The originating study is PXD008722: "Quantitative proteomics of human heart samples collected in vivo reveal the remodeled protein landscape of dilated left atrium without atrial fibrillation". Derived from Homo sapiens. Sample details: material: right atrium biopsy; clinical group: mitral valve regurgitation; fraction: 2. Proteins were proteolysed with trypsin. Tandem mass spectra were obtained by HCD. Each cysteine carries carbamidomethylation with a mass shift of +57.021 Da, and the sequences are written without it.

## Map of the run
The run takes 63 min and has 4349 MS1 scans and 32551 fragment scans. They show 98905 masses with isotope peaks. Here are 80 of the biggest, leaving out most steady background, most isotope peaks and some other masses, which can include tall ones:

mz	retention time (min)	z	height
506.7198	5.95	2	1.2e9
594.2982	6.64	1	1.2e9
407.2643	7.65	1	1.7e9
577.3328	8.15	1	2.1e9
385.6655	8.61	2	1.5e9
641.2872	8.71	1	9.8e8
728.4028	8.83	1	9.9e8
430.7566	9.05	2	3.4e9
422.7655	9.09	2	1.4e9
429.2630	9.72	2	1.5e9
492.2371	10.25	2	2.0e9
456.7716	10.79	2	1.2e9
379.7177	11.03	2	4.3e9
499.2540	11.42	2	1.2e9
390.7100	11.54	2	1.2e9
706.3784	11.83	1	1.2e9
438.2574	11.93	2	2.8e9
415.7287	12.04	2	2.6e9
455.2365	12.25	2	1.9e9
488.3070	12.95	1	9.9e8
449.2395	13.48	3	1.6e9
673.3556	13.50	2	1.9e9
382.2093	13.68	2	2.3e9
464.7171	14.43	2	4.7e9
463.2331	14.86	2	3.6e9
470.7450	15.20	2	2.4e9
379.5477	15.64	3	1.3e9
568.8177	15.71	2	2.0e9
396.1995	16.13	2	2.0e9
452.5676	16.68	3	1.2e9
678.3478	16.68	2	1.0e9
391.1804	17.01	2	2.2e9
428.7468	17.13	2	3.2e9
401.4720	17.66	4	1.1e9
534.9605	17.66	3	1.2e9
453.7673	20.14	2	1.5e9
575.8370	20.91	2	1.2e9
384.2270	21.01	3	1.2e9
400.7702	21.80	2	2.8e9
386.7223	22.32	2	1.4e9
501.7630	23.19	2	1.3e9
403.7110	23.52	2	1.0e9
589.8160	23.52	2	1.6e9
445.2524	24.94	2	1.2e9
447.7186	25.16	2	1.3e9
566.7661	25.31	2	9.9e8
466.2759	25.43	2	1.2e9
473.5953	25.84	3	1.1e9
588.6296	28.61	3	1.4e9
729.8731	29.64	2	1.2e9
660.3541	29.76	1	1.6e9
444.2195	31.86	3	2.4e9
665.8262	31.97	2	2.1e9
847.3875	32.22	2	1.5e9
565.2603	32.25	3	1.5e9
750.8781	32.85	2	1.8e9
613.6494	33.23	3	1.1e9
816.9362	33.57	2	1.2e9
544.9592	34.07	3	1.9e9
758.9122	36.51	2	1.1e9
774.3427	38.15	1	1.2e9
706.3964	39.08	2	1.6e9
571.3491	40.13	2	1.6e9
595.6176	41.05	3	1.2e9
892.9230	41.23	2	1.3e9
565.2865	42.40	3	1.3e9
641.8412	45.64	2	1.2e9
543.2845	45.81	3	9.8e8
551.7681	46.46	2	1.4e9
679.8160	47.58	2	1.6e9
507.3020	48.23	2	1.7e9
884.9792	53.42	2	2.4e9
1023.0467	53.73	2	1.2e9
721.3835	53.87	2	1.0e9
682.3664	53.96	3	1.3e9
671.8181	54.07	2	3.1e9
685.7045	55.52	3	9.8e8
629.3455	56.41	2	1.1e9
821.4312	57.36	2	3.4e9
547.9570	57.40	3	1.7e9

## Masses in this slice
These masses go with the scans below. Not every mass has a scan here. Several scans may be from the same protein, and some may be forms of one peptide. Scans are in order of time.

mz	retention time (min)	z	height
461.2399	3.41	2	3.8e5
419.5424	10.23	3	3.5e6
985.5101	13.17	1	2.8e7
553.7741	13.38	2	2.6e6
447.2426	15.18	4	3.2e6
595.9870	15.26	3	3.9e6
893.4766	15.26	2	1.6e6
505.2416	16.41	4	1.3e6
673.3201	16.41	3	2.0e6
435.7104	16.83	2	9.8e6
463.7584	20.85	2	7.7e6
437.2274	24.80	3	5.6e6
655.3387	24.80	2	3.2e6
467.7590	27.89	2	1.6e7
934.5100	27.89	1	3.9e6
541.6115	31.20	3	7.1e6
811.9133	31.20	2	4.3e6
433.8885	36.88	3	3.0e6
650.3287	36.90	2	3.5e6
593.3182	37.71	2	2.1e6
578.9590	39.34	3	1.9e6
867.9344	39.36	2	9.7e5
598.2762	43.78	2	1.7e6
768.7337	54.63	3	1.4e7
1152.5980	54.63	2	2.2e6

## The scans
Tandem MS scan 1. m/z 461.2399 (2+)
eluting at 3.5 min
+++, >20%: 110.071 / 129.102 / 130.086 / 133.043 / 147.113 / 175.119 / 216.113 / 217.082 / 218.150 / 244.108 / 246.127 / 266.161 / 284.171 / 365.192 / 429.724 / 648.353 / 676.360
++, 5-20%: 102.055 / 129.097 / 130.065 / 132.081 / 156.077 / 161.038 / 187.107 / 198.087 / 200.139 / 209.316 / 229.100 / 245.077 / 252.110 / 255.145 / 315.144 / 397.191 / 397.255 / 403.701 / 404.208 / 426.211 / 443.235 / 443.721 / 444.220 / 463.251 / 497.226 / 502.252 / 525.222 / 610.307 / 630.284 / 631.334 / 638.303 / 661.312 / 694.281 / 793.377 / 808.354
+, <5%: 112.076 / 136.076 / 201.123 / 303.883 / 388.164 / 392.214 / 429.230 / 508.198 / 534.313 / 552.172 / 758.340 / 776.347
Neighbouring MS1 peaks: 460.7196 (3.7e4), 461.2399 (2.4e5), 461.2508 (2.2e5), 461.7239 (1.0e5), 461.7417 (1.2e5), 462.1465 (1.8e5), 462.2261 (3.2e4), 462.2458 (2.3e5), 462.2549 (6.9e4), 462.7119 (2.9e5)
Top hit: CINHLHK
Reliability: secure
From: Scaffold attachment factor B1 (SAFB, Q15424)
Peak labels: 110.071: immonium H, 129.102: y1-18, 130.086: y1-17, 133.043: a1, 147.113: y1, 246.127: a2, 266.161: y2-18, 284.171: y2, 365.192: INH internal, 388.164: b3, 397.255: y3, 497.226: a4, 502.252: NHLH internal, 508.198: b4-17, 525.222: b4, 534.313: y4, 610.307: a5, 631.334: y5-17, 638.303: b5, 648.353: y5, 758.340: b6-17

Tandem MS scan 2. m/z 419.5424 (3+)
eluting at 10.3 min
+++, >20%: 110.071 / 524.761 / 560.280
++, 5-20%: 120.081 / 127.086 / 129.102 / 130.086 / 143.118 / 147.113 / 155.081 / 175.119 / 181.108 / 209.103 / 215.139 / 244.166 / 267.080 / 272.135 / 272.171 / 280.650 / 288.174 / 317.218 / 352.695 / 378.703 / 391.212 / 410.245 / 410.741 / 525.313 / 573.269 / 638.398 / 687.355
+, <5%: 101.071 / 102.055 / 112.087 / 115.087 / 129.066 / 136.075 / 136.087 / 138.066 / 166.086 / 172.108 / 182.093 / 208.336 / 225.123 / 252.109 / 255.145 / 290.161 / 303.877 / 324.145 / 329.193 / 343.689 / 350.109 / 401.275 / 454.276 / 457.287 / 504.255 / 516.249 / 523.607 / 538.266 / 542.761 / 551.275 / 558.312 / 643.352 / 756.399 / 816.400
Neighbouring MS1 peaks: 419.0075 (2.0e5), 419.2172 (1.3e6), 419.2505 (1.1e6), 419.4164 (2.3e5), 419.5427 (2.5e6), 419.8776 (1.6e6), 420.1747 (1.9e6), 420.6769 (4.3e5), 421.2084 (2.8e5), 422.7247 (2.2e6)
Top hit: HAGGTEERFPR
Reliability: secure
From: Alpha-protein kinase 2 (ALPK2, Q86TB3)
Peak labels: 101.071: AG-28 internal, 102.055: immonium E, 110.071: immonium H, 112.087: immonium R-17, 120.081: immonium F, 129.066: AG internal, 175.119: y1, 181.108: a2, 209.103: b2, 255.145: y2-17, 272.171: y2, 288.174: y4^2+, 343.689: y5-18^2+, 352.695: y5^2+, 516.249: y9-17^2+, 524.761: y9^2+, 551.275: y10-18^2+, 558.312: y4-17, 560.280: y10^2+, 687.355: y5-17, 816.400: y6-17
Further peaks fit a co-eluting peptide: QALAHGLK (2+), giving 147.113: y1, 317.218: y3, 454.276: y4, 525.313: y5, 638.398: y6

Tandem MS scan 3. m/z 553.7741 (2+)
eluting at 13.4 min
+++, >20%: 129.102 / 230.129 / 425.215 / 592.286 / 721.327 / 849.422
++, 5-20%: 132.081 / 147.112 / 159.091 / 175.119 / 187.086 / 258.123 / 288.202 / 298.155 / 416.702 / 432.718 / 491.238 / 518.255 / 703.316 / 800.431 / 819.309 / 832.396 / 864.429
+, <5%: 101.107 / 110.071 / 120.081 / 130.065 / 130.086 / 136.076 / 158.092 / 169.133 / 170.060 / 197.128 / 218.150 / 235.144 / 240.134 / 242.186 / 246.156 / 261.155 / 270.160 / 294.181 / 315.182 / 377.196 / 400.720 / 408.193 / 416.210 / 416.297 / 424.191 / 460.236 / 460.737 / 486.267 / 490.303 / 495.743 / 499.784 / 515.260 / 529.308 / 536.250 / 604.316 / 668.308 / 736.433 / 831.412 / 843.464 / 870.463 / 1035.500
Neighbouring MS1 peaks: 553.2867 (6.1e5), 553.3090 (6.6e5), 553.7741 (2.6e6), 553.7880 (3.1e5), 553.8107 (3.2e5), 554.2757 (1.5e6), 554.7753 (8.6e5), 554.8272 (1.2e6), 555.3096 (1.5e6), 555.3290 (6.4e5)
Top hit: AWKETNMAR
Reliability: secure
From: Wolframin (WFS1, O76024)
Peak labels: 101.107: immonium K, 158.092: y1-17, 159.091: immonium W, 175.119: y1, 230.129: a2, 246.156: y2, 258.123: b2, 315.182: WK internal, 377.196: y3, 416.210: y7-18^2+, 416.702: y7-17^2+, 425.215: y7^2+, 491.238: y4, 515.260: b4, 518.255: y8^2+, 592.286: y5, 703.316: y6-18, 721.327: y6, 831.412: y7-18, 832.396: y7-17, 849.422: y7, 1035.500: y8

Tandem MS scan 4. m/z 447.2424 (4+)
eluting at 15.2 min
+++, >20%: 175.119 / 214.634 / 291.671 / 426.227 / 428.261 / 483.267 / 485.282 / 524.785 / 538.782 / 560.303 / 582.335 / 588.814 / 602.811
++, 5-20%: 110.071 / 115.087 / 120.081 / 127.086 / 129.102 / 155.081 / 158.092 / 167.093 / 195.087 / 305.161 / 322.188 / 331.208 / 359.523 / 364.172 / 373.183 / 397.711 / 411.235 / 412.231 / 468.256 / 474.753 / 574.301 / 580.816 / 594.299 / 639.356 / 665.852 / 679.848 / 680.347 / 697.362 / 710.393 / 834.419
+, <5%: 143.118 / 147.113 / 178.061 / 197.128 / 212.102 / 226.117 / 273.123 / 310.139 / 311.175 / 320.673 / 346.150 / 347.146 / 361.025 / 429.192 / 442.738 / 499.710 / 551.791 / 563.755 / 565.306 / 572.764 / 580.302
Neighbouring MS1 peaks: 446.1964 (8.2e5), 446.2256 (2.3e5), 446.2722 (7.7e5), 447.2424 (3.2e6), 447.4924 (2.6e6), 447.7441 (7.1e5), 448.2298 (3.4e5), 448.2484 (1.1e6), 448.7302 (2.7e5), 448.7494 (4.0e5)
Top hit: SERPRAPGPQAGPGPGVR
Reliability: secure
From: Wolframin (WFS1, O76024)
Peak labels: 127.086: PG-28 internal, 155.081: PG internal, 158.092: y1-17, 175.119: y1, 212.102: GPG internal, 214.634: y4^2+, 226.117: PQ internal, 291.671: y6^2+, 305.161: b5-17^2+, 331.208: y3, 359.523: b10^3+, 373.183: b3, 411.235: y4-17, 426.227: b8^2+, 428.261: y4, 442.738: prec-18^4+, 468.256: y10^2+, 474.753: b9^2+, 485.282: y5, 538.782: b10^2+, 565.306: y6-17, 574.301: b11^2+, 580.816: y13^2+, 582.335: y6, 594.299: b12-17^2+, 602.811: b12^2+, 639.356: y7, 679.848: b14^2+, 680.347: b6-17, 710.393: y8, 834.419: b8-17

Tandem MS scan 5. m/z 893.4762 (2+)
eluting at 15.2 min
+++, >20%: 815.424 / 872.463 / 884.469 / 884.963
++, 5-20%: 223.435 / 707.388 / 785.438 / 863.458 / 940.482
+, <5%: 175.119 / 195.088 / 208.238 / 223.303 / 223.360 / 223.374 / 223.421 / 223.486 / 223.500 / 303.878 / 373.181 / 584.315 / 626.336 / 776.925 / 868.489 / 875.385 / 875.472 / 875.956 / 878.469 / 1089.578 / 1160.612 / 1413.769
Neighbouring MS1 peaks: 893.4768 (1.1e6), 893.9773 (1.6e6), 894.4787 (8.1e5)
Top hit: SERPRAPGPQAGPGPGVR
Reliability: probable
From: Wolframin (WFS1, O76024)
Peak labels: 175.119: y1, 373.181: b3, 626.336: b5, 707.388: y15^2+, 776.925: y16-17^2+, 785.438: y16^2+, 884.469: prec-18^2+, 884.963: prec-17^2+, 1089.578: y12, 1160.612: y13, 1413.769: y15

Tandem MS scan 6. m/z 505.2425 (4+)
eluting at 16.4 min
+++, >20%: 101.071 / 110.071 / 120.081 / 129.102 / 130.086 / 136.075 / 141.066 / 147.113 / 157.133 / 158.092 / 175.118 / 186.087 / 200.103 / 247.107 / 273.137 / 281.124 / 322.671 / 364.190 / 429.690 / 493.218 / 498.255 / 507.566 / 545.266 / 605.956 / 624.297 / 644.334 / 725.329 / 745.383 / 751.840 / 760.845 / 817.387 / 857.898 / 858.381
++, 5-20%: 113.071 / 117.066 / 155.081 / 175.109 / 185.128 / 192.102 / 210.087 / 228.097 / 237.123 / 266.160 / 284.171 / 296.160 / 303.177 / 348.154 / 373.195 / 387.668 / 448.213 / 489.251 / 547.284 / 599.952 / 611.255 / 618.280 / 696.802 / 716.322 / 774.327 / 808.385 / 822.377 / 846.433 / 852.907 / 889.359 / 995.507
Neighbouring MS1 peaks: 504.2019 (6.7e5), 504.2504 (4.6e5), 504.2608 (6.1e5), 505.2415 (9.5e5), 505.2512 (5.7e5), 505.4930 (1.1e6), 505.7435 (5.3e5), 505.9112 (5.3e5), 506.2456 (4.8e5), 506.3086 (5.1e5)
Top hit: NAQALASDHDYRTQYHK
Reliability: secure
From: Nebulin-related-anchoring protein (NRAP, Q86VF7)
Peak labels: 101.071: immonium Q, 110.071: immonium H, 129.102: y1-18, 130.086: y1-17, 136.075: immonium Y, 147.113: y1, 157.133: AL-28 internal, 158.092: a2, 185.128: AL internal, 186.087: b2, 200.103: AQ internal, 266.160: y2-18, 284.171: y2, 448.213: b12^3+, 489.251: y7-18^2+, 498.255: y7^2+, 507.566: y12^3+, 545.266: y13^3+, 624.297: y9^2+, 716.322: y11-18^2+, 725.329: y11^2+, 751.840: y12-18^2+, 760.845: y12^2+, 808.385: y13-18^2+, 817.387: y13^2+, 852.907: y14^2+, 995.507: y7

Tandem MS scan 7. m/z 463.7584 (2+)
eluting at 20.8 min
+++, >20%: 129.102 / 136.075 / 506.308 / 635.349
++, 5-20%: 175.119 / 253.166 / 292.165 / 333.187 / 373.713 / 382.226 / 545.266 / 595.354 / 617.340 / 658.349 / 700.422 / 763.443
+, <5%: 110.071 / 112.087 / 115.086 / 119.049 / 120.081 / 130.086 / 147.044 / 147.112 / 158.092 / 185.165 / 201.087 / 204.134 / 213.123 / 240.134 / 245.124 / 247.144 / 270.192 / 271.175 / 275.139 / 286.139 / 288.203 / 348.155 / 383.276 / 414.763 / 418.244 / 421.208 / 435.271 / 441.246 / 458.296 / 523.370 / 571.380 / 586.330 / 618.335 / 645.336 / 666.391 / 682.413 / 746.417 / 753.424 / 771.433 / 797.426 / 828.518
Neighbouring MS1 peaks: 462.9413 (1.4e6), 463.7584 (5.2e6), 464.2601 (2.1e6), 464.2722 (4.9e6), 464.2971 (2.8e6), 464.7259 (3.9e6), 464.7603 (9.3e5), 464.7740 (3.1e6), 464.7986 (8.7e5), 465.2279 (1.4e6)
Top hit: YKEAFLR
Reliability: secure
From: Nebulin-related-anchoring protein (NRAP, Q86VF7)
Peak labels: 112.087: immonium R-17, 120.081: immonium F, 136.075: immonium Y, 158.092: y1-17, 175.119: y1, 201.087: EA internal, 270.192: y2-18, 271.175: y2-17, 275.139: b2-17, 288.203: y2, 292.165: b2, 348.155: EAF internal, 373.713: y6-17^2+, 382.226: y6^2+, 418.244: y3-17, 421.208: b3, 435.271: y3, 506.308: y4, 617.340: y5-18, 635.349: y5, 746.417: y6-17, 763.443: y6

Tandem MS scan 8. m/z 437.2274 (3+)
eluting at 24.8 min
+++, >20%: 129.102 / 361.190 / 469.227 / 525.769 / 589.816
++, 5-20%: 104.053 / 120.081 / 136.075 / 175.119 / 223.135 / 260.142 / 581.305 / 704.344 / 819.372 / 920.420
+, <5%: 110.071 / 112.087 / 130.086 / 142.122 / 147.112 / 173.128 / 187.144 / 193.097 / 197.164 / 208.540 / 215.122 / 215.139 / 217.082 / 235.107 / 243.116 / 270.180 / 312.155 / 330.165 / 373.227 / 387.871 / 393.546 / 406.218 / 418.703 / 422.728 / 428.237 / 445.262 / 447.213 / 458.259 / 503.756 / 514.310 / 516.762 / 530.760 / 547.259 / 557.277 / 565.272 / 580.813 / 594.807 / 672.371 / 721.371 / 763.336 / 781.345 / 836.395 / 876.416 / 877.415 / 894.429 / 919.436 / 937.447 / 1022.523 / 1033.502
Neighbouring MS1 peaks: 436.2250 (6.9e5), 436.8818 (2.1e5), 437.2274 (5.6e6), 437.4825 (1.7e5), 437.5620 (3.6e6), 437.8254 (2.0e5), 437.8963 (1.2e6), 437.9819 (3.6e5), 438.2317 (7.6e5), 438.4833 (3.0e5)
Top hit: MKITDFENRR
Reliability: secure
From: Ubiquitin carboxyl-terminal hydrolase 7 (USP7, Q93009)
Peak labels: 104.053: immonium M, 112.087: immonium R-17, 120.081: immonium F, 175.119: y1, 187.144: IT-28 internal, 215.139: IT internal, 217.082: TD internal, 223.135: y3^2+, 243.116: b2-17, 260.142: b2, 312.155: ITD-18 internal, 330.165: ITD internal, 361.190: y5^2+, 373.227: b3, 393.546: y9^3+, 418.703: y6^2+, 428.237: y3-17, 445.262: y3, 458.259: KITD internal, 469.227: y7^2+, 516.762: y8-18^2+, 525.769: y8^2+, 547.259: FENR internal, 557.277: y4-17, 580.813: y9-18^2+, 581.305: y9-17^2+, 589.816: y9^2+, 704.344: y5-17, 721.371: y5, 819.372: y6-17, 836.395: y6, 919.436: y7-18, 920.420: y7-17, 937.447: y7, 1033.502: y8-17

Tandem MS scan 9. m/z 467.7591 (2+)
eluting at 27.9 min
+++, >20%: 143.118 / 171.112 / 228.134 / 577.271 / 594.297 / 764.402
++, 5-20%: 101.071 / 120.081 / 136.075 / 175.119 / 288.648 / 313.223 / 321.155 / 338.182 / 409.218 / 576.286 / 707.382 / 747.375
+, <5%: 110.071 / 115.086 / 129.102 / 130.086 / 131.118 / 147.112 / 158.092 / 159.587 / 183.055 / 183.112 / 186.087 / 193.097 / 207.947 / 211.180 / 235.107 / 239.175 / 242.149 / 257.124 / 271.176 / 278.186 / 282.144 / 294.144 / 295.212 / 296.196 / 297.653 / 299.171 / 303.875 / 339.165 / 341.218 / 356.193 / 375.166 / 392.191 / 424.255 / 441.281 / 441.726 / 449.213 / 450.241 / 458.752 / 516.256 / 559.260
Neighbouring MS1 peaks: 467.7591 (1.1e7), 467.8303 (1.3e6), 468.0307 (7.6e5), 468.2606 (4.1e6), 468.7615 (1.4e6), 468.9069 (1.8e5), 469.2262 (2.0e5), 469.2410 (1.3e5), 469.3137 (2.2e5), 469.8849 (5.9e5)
Top hit: GLGLQGAYR
Reliability: secure
From: Nebulin-related-anchoring protein (NRAP, Q86VF7)
Peak labels: 101.071: immonium Q, 136.075: immonium Y, 143.118: a2, 158.092: y1-17, 171.112: b2, 175.119: y1, 186.087: QG internal, 228.134: b3, 235.107: AY internal, 242.149: LQ internal, 257.124: QGA internal, 297.653: y5^2+, 299.171: GLQ internal, 313.223: a4, 321.155: y2-17, 338.182: y2, 341.218: b4, 356.193: GLQG internal, 392.191: y3-17, 409.218: y3, 449.213: y4-17, 458.752: prec-18^2+, 577.271: y5-17, 594.297: y5, 707.382: y6, 747.375: y7-17, 764.402: y7

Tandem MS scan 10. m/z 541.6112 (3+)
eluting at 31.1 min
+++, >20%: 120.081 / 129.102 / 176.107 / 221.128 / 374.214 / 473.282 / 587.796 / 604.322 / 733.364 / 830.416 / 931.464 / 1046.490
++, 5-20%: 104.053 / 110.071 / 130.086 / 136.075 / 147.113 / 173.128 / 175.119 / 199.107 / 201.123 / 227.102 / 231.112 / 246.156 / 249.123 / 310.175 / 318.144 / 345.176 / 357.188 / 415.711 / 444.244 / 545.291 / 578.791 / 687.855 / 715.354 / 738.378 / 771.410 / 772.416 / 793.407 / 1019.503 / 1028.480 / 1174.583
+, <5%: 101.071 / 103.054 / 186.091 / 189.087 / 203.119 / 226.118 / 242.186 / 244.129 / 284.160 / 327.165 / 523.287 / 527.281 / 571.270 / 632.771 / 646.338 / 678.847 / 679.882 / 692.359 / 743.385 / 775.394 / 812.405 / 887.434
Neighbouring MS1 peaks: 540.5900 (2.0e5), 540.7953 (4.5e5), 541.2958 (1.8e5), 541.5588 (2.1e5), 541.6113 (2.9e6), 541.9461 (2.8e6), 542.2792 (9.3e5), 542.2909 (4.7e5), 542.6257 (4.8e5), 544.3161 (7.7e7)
Top hit: FTSIKDTPEMVQAR
Reliability: secure
From: Nebulin-related-anchoring protein (NRAP, Q86VF7)
Peak labels: 101.071: immonium Q, 104.053: immonium M, 120.081: immonium F, 173.128: SI-28 internal, 175.119: y1, 189.087: TS internal, 199.107: TP internal, 201.123: SI internal, 221.128: a2, 227.102: PE internal, 231.112: b2-18, 242.186: IK internal, 244.129: KD internal, 246.156: y2, 249.123: b2, 318.144: b3-18, 327.165: KDT-18 internal, 345.176: KDT internal, 357.188: y3-17, 374.214: y3, 415.711: y7^2+, 444.244: SIKD internal, 473.282: y4, 578.791: y10-18^2+, 587.796: y10^2+, 604.322: y5, 678.847: y12-18^2+, 687.855: y12^2+, 692.359: b6, 715.354: y6-18, 733.364: y6, 738.378: y13^2+, 775.394: b7-18, 793.407: b7, 812.405: y7-18, 830.416: y7, 931.464: y8, 1019.503: b9, 1028.480: y9-18, 1046.490: y9, 1174.583: y10

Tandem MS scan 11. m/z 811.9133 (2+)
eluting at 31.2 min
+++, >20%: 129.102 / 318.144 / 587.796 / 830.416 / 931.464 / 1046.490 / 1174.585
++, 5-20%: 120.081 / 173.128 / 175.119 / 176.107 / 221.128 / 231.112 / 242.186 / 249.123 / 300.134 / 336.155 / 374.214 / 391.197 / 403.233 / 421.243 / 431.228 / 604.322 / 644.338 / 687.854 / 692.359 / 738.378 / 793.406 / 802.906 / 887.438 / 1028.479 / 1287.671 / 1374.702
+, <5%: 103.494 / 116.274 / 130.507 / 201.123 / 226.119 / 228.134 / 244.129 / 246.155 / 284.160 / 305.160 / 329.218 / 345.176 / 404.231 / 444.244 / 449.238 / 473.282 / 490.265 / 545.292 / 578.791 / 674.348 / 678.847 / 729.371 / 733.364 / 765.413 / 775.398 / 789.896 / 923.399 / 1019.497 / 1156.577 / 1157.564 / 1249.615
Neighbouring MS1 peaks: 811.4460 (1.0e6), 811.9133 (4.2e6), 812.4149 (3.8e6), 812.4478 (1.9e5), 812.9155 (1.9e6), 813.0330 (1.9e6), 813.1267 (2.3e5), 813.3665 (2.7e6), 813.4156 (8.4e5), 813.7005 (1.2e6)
The same neutral mass as scan 10, at another charge and at about the same time. The peaks in common include that scan's y6, y7, y8, y9, y10, y10^2+, y12^2+ and y13^2+.
Top hit: FTSIKDTPEMVQAR
Reliability: secure
From: Nebulin-related-anchoring protein (NRAP, Q86VF7)
Peak labels: 120.081: immonium F, 173.128: SI-28 internal, 175.119: y1, 201.123: SI internal, 221.128: a2, 228.134: VQ internal, 231.112: b2-18, 242.186: IK internal, 244.129: KD internal, 246.155: y2, 249.123: b2, 318.144: b3-18, 329.218: SIK internal, 336.155: b3, 345.176: KDT internal, 374.214: y3, 421.243: a4, 431.228: b4-18, 444.244: SIKD internal, 449.238: b4, 473.282: y4, 578.791: y10-18^2+, 587.796: y10^2+, 604.322: y5, 644.338: y11^2+, 674.348: b6-18, 678.847: y12-18^2+, 687.854: y12^2+, 692.359: b6, 729.371: y13-18^2+, 733.364: y6, 738.378: y13^2+, 765.413: a7, 775.398: b7-18, 793.406: b7, 802.906: prec-18^2+, 830.416: y7, 931.464: y8, 1019.497: b9, 1028.479: y9-18, 1046.490: y9, 1156.577: y10-18, 1157.564: y10-17, 1174.585: y10, 1249.615: b11, 1287.671: y11, 1374.702: y12

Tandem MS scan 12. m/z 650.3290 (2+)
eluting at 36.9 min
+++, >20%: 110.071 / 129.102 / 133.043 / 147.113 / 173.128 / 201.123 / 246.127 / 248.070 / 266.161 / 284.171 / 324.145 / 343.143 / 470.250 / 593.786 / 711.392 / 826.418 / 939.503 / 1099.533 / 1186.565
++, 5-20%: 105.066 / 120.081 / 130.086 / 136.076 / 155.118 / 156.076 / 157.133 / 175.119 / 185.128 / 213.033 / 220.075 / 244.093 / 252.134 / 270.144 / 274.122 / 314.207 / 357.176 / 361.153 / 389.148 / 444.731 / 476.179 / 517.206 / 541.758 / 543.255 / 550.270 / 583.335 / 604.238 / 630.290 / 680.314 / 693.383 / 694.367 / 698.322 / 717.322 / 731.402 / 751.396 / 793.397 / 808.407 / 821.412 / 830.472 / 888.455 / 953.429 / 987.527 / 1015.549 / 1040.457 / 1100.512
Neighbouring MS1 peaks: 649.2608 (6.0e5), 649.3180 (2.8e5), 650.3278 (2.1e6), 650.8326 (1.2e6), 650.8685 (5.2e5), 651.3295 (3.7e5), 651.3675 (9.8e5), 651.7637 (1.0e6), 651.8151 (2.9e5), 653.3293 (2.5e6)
Top hit: ISCIDQIWHK
Reliability: secure
From: Nebulin-related-anchoring protein (NRAP, Q86VF7)
Peak labels: 110.071: immonium H, 129.102: y1-18, 130.086: y1-17, 133.043: immonium C(cam), 147.113: y1, 173.128: a2, 201.123: b2, 220.075: SC-28 internal, 244.093: DQ internal, 246.127: CI-28 internal, 248.070: SC internal, 266.161: y2-18, 274.122: CI internal, 284.171: y2, 324.145: WH internal, 343.143: b3-18, 357.176: IDQ internal, 361.153: b3, 389.148: CID internal, 470.250: y3, 476.179: SCID internal, 517.206: CIDQ internal, 541.758: y8-17^2+, 543.255: DQIW internal, 550.270: y8^2+, 583.335: y4, 593.786: y9^2+, 694.367: y5-17, 711.392: y5, 717.322: b6, 808.407: y6-18, 826.418: y6, 939.503: y7, 1099.533: y8, 1186.565: y9
Further peaks fit a co-eluting peptide: TVIVHGFTLGEK (2+), giving 314.207: b3, 751.396: y7, 888.455: y8, 987.527: y9

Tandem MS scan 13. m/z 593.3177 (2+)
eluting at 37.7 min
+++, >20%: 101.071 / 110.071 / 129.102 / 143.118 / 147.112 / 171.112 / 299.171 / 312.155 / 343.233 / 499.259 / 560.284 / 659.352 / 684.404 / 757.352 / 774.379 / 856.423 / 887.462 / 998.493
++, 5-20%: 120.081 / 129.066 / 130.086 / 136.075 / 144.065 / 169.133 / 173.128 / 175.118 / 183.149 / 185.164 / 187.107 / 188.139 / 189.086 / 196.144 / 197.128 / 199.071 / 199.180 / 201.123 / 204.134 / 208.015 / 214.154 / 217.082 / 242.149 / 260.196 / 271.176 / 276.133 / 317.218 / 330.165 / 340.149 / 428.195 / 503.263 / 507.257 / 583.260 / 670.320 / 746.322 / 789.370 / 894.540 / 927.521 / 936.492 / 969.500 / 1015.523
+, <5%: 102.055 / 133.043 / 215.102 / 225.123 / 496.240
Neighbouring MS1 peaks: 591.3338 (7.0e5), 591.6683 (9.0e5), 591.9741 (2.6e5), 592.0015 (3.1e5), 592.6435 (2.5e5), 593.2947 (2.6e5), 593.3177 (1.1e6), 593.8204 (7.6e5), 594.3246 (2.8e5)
Top hit: GLQIDVGCPVK
Reliability: secure
From: Ubiquitin carboxyl-terminal hydrolase CYLD (CYLD, Q9NQC7)
Peak labels: 101.071: immonium Q, 129.102: y1-18, 130.086: y1-17, 133.043: immonium C(cam), 143.118: a2, 147.112: y1, 169.133: PV-28 internal, 171.112: b2, 187.107: DV-28 internal, 197.128: PV internal, 214.154: LQ-28 internal, 215.102: DV internal, 242.149: LQ internal, 271.176: a3, 299.171: b3, 343.233: y3, 499.259: y9-18^2+, 503.263: y4, 560.284: y5, 659.352: y6, 757.352: y7-17, 774.379: y7, 887.462: y8, 998.493: y9-17, 1015.523: y9

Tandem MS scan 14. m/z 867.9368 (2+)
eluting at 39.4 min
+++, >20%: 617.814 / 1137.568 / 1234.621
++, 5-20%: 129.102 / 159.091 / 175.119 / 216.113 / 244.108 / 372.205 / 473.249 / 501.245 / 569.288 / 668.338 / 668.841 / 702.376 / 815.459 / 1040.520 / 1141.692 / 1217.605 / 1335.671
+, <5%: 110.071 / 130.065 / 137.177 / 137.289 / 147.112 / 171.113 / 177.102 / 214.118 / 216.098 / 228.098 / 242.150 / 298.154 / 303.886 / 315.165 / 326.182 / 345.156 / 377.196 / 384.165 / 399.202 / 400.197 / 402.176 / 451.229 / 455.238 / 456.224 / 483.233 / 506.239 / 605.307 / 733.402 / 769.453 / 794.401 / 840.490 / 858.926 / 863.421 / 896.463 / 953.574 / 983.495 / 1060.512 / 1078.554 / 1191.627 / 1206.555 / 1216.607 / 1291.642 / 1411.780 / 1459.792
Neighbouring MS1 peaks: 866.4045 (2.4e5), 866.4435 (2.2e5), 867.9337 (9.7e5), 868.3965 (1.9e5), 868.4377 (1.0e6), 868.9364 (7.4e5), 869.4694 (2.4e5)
Top hit: GVGWTPPGSYKVEMAR
Reliability: secure
From: Nebulin-related-anchoring protein (NRAP, Q86VF7)
Peak labels: 129.102: a2, 159.091: immonium W, 175.119: y1, 214.118: b3, 216.113: GW-28 internal, 244.108: GW internal, 345.156: GWT internal, 372.205: a4, 377.196: y3, 400.197: b4, 473.249: a5, 483.233: b5-18, 501.245: b5, 506.239: y4, 569.288: y10^2+, 605.307: y5, 617.814: y11^2+, 668.338: y12^2+, 668.841: y12^2+ isotope, 733.402: y6, 858.926: prec-18^2+, 896.463: y7, 983.495: y8, 1040.520: y9, 1137.568: y10, 1216.607: y11-18, 1217.605: y11-17, 1234.621: y11, 1335.671: y12

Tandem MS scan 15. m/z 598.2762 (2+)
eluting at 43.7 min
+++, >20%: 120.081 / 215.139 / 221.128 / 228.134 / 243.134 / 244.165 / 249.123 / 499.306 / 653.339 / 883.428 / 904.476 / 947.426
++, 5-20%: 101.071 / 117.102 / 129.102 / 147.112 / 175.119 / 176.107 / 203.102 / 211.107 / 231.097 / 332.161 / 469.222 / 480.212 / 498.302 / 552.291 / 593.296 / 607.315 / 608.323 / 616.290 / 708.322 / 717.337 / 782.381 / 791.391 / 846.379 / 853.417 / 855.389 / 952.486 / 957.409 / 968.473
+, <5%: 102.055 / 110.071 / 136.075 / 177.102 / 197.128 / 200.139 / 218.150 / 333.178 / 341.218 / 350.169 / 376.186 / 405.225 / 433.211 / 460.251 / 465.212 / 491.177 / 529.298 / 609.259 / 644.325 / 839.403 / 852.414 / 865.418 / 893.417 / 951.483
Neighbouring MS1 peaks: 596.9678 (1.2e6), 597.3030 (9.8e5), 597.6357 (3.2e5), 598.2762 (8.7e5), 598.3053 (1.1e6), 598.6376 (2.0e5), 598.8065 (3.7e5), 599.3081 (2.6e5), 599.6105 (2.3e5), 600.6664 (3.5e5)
Top hit: TFTETFFM(ox)R
Reliability: secure
From: Rab GTPase-activating protein 1-like (RABGAP1L, Q5R372)
Peak labels: 102.055: immonium E, 120.081: immonium F, 175.119: y1, 221.128: a2, 249.123: b2, 332.161: b3-18, 350.169: b3, 405.225: y3-64, 465.212: y7-18^2+, 469.222: y3, 552.291: y4-64, 616.290: y4, 653.339: y5-64, 717.337: y5, 782.381: y6-64, 846.379: y6, 883.428: y7-64, 947.426: y7

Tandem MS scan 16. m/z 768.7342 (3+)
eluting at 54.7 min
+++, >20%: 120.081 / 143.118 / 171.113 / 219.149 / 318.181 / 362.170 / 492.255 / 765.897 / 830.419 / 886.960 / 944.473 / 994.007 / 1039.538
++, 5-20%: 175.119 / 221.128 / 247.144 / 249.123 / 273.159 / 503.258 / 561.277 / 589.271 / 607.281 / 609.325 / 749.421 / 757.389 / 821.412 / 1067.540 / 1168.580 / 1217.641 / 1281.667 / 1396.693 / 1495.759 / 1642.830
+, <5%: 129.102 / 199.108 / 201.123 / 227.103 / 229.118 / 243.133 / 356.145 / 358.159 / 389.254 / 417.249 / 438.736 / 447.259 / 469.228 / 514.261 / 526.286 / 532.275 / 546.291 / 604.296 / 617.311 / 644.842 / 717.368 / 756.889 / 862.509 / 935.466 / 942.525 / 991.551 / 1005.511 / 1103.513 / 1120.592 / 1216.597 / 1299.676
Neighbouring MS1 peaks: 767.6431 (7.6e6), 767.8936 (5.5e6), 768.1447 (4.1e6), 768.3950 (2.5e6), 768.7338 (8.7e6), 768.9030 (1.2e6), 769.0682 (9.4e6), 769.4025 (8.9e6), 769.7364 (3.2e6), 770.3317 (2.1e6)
Top hit: AVFVDLEPTVIDEIRN(deam)GPYR
Reliability: secure
From: Tubulin alpha-4A chain (TUBA4A, P68366)
Peak labels: 120.081: immonium F, 143.118: a2, 171.113: b2, 175.119: y1, 199.108: PT internal, 201.123: TV internal, 219.149: VF-28 internal, 227.103: EP internal, 229.118: DL internal, 243.133: LE internal, 247.144: VF internal, 318.181: b3, 358.159: DLE internal, 362.170: FVD internal, 389.254: a4, 417.249: b4, 438.736: y7^2+, 492.255: y4, 503.258: y8^2+, 514.261: b5-18, 526.286: PTVID internal, 532.275: b5, 607.281: y5, 617.311: y10^2+, 717.368: y12^2+, 756.889: y13-18^2+, 757.389: y13-17^2+, 765.897: y13^2+, 821.412: y14-18^2+, 830.419: y14^2+, 886.960: y15^2+, 944.473: y16^2+, 994.007: y17^2+, 1005.511: y8, 1067.540: y18^2+, 1103.513: y9-17, 1216.597: y10-17, 1281.667: b12-18, 1299.676: b12

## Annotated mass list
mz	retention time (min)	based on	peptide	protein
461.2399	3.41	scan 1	CINHLHK	SAFB
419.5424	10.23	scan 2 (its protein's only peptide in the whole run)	HAGGTEERFPR	ALPK2 (rests on one peptide)
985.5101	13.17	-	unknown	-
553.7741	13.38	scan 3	AWKETNMAR	WFS1
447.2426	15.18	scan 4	SERPRAPGPQAGPGPGVR	WFS1
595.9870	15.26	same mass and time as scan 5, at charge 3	SERPRAPGPQAGPGPGVR	WFS1
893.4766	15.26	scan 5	SERPRAPGPQAGPGPGVR	WFS1
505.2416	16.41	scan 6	NAQALASDHDYRTQYHK	NRAP
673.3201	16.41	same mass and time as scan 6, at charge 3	NAQALASDHDYRTQYHK	NRAP
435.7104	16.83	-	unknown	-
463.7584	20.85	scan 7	YKEAFLR	NRAP
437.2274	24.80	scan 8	MKITDFENRR	USP7
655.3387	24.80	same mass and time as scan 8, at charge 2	MKITDFENRR	USP7
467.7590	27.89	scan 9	GLGLQGAYR	NRAP
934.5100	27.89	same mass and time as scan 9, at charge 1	GLGLQGAYR	NRAP
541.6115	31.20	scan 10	FTSIKDTPEMVQAR	NRAP
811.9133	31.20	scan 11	FTSIKDTPEMVQAR	NRAP
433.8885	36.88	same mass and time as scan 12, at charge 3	ISCIDQIWHK	NRAP
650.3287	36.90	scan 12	ISCIDQIWHK	NRAP
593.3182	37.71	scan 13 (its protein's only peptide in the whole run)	GLQIDVGCPVK	CYLD (rests on one peptide)
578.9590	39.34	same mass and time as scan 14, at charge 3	GVGWTPPGSYKVEMAR	NRAP
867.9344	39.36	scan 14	GVGWTPPGSYKVEMAR	NRAP
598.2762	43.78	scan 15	TFTETFFM(ox)R	RABGAP1L
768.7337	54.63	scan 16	AVFVDLEPTVIDEIRN(deam)GPYR	TUBA4A
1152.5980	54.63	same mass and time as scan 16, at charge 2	AVFVDLEPTVIDEIRN(deam)GPYR	TUBA4A

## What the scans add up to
- Scans 3, 4 and 5: 2 peptides of Wolframin (WFS1, O76024). These scans cover residues 38-55 and 677-685 of its 890 residues.
- Scans 6, 7, 9, 10, 11, 12 and 14: 6 peptides of Nebulin-related-anchoring protein (NRAP, Q86VF7). These scans cover residues 19-28, 970-983, 1371-1387, 1551-1557, 1664-1679 and 1689-1697 of its 1730 residues.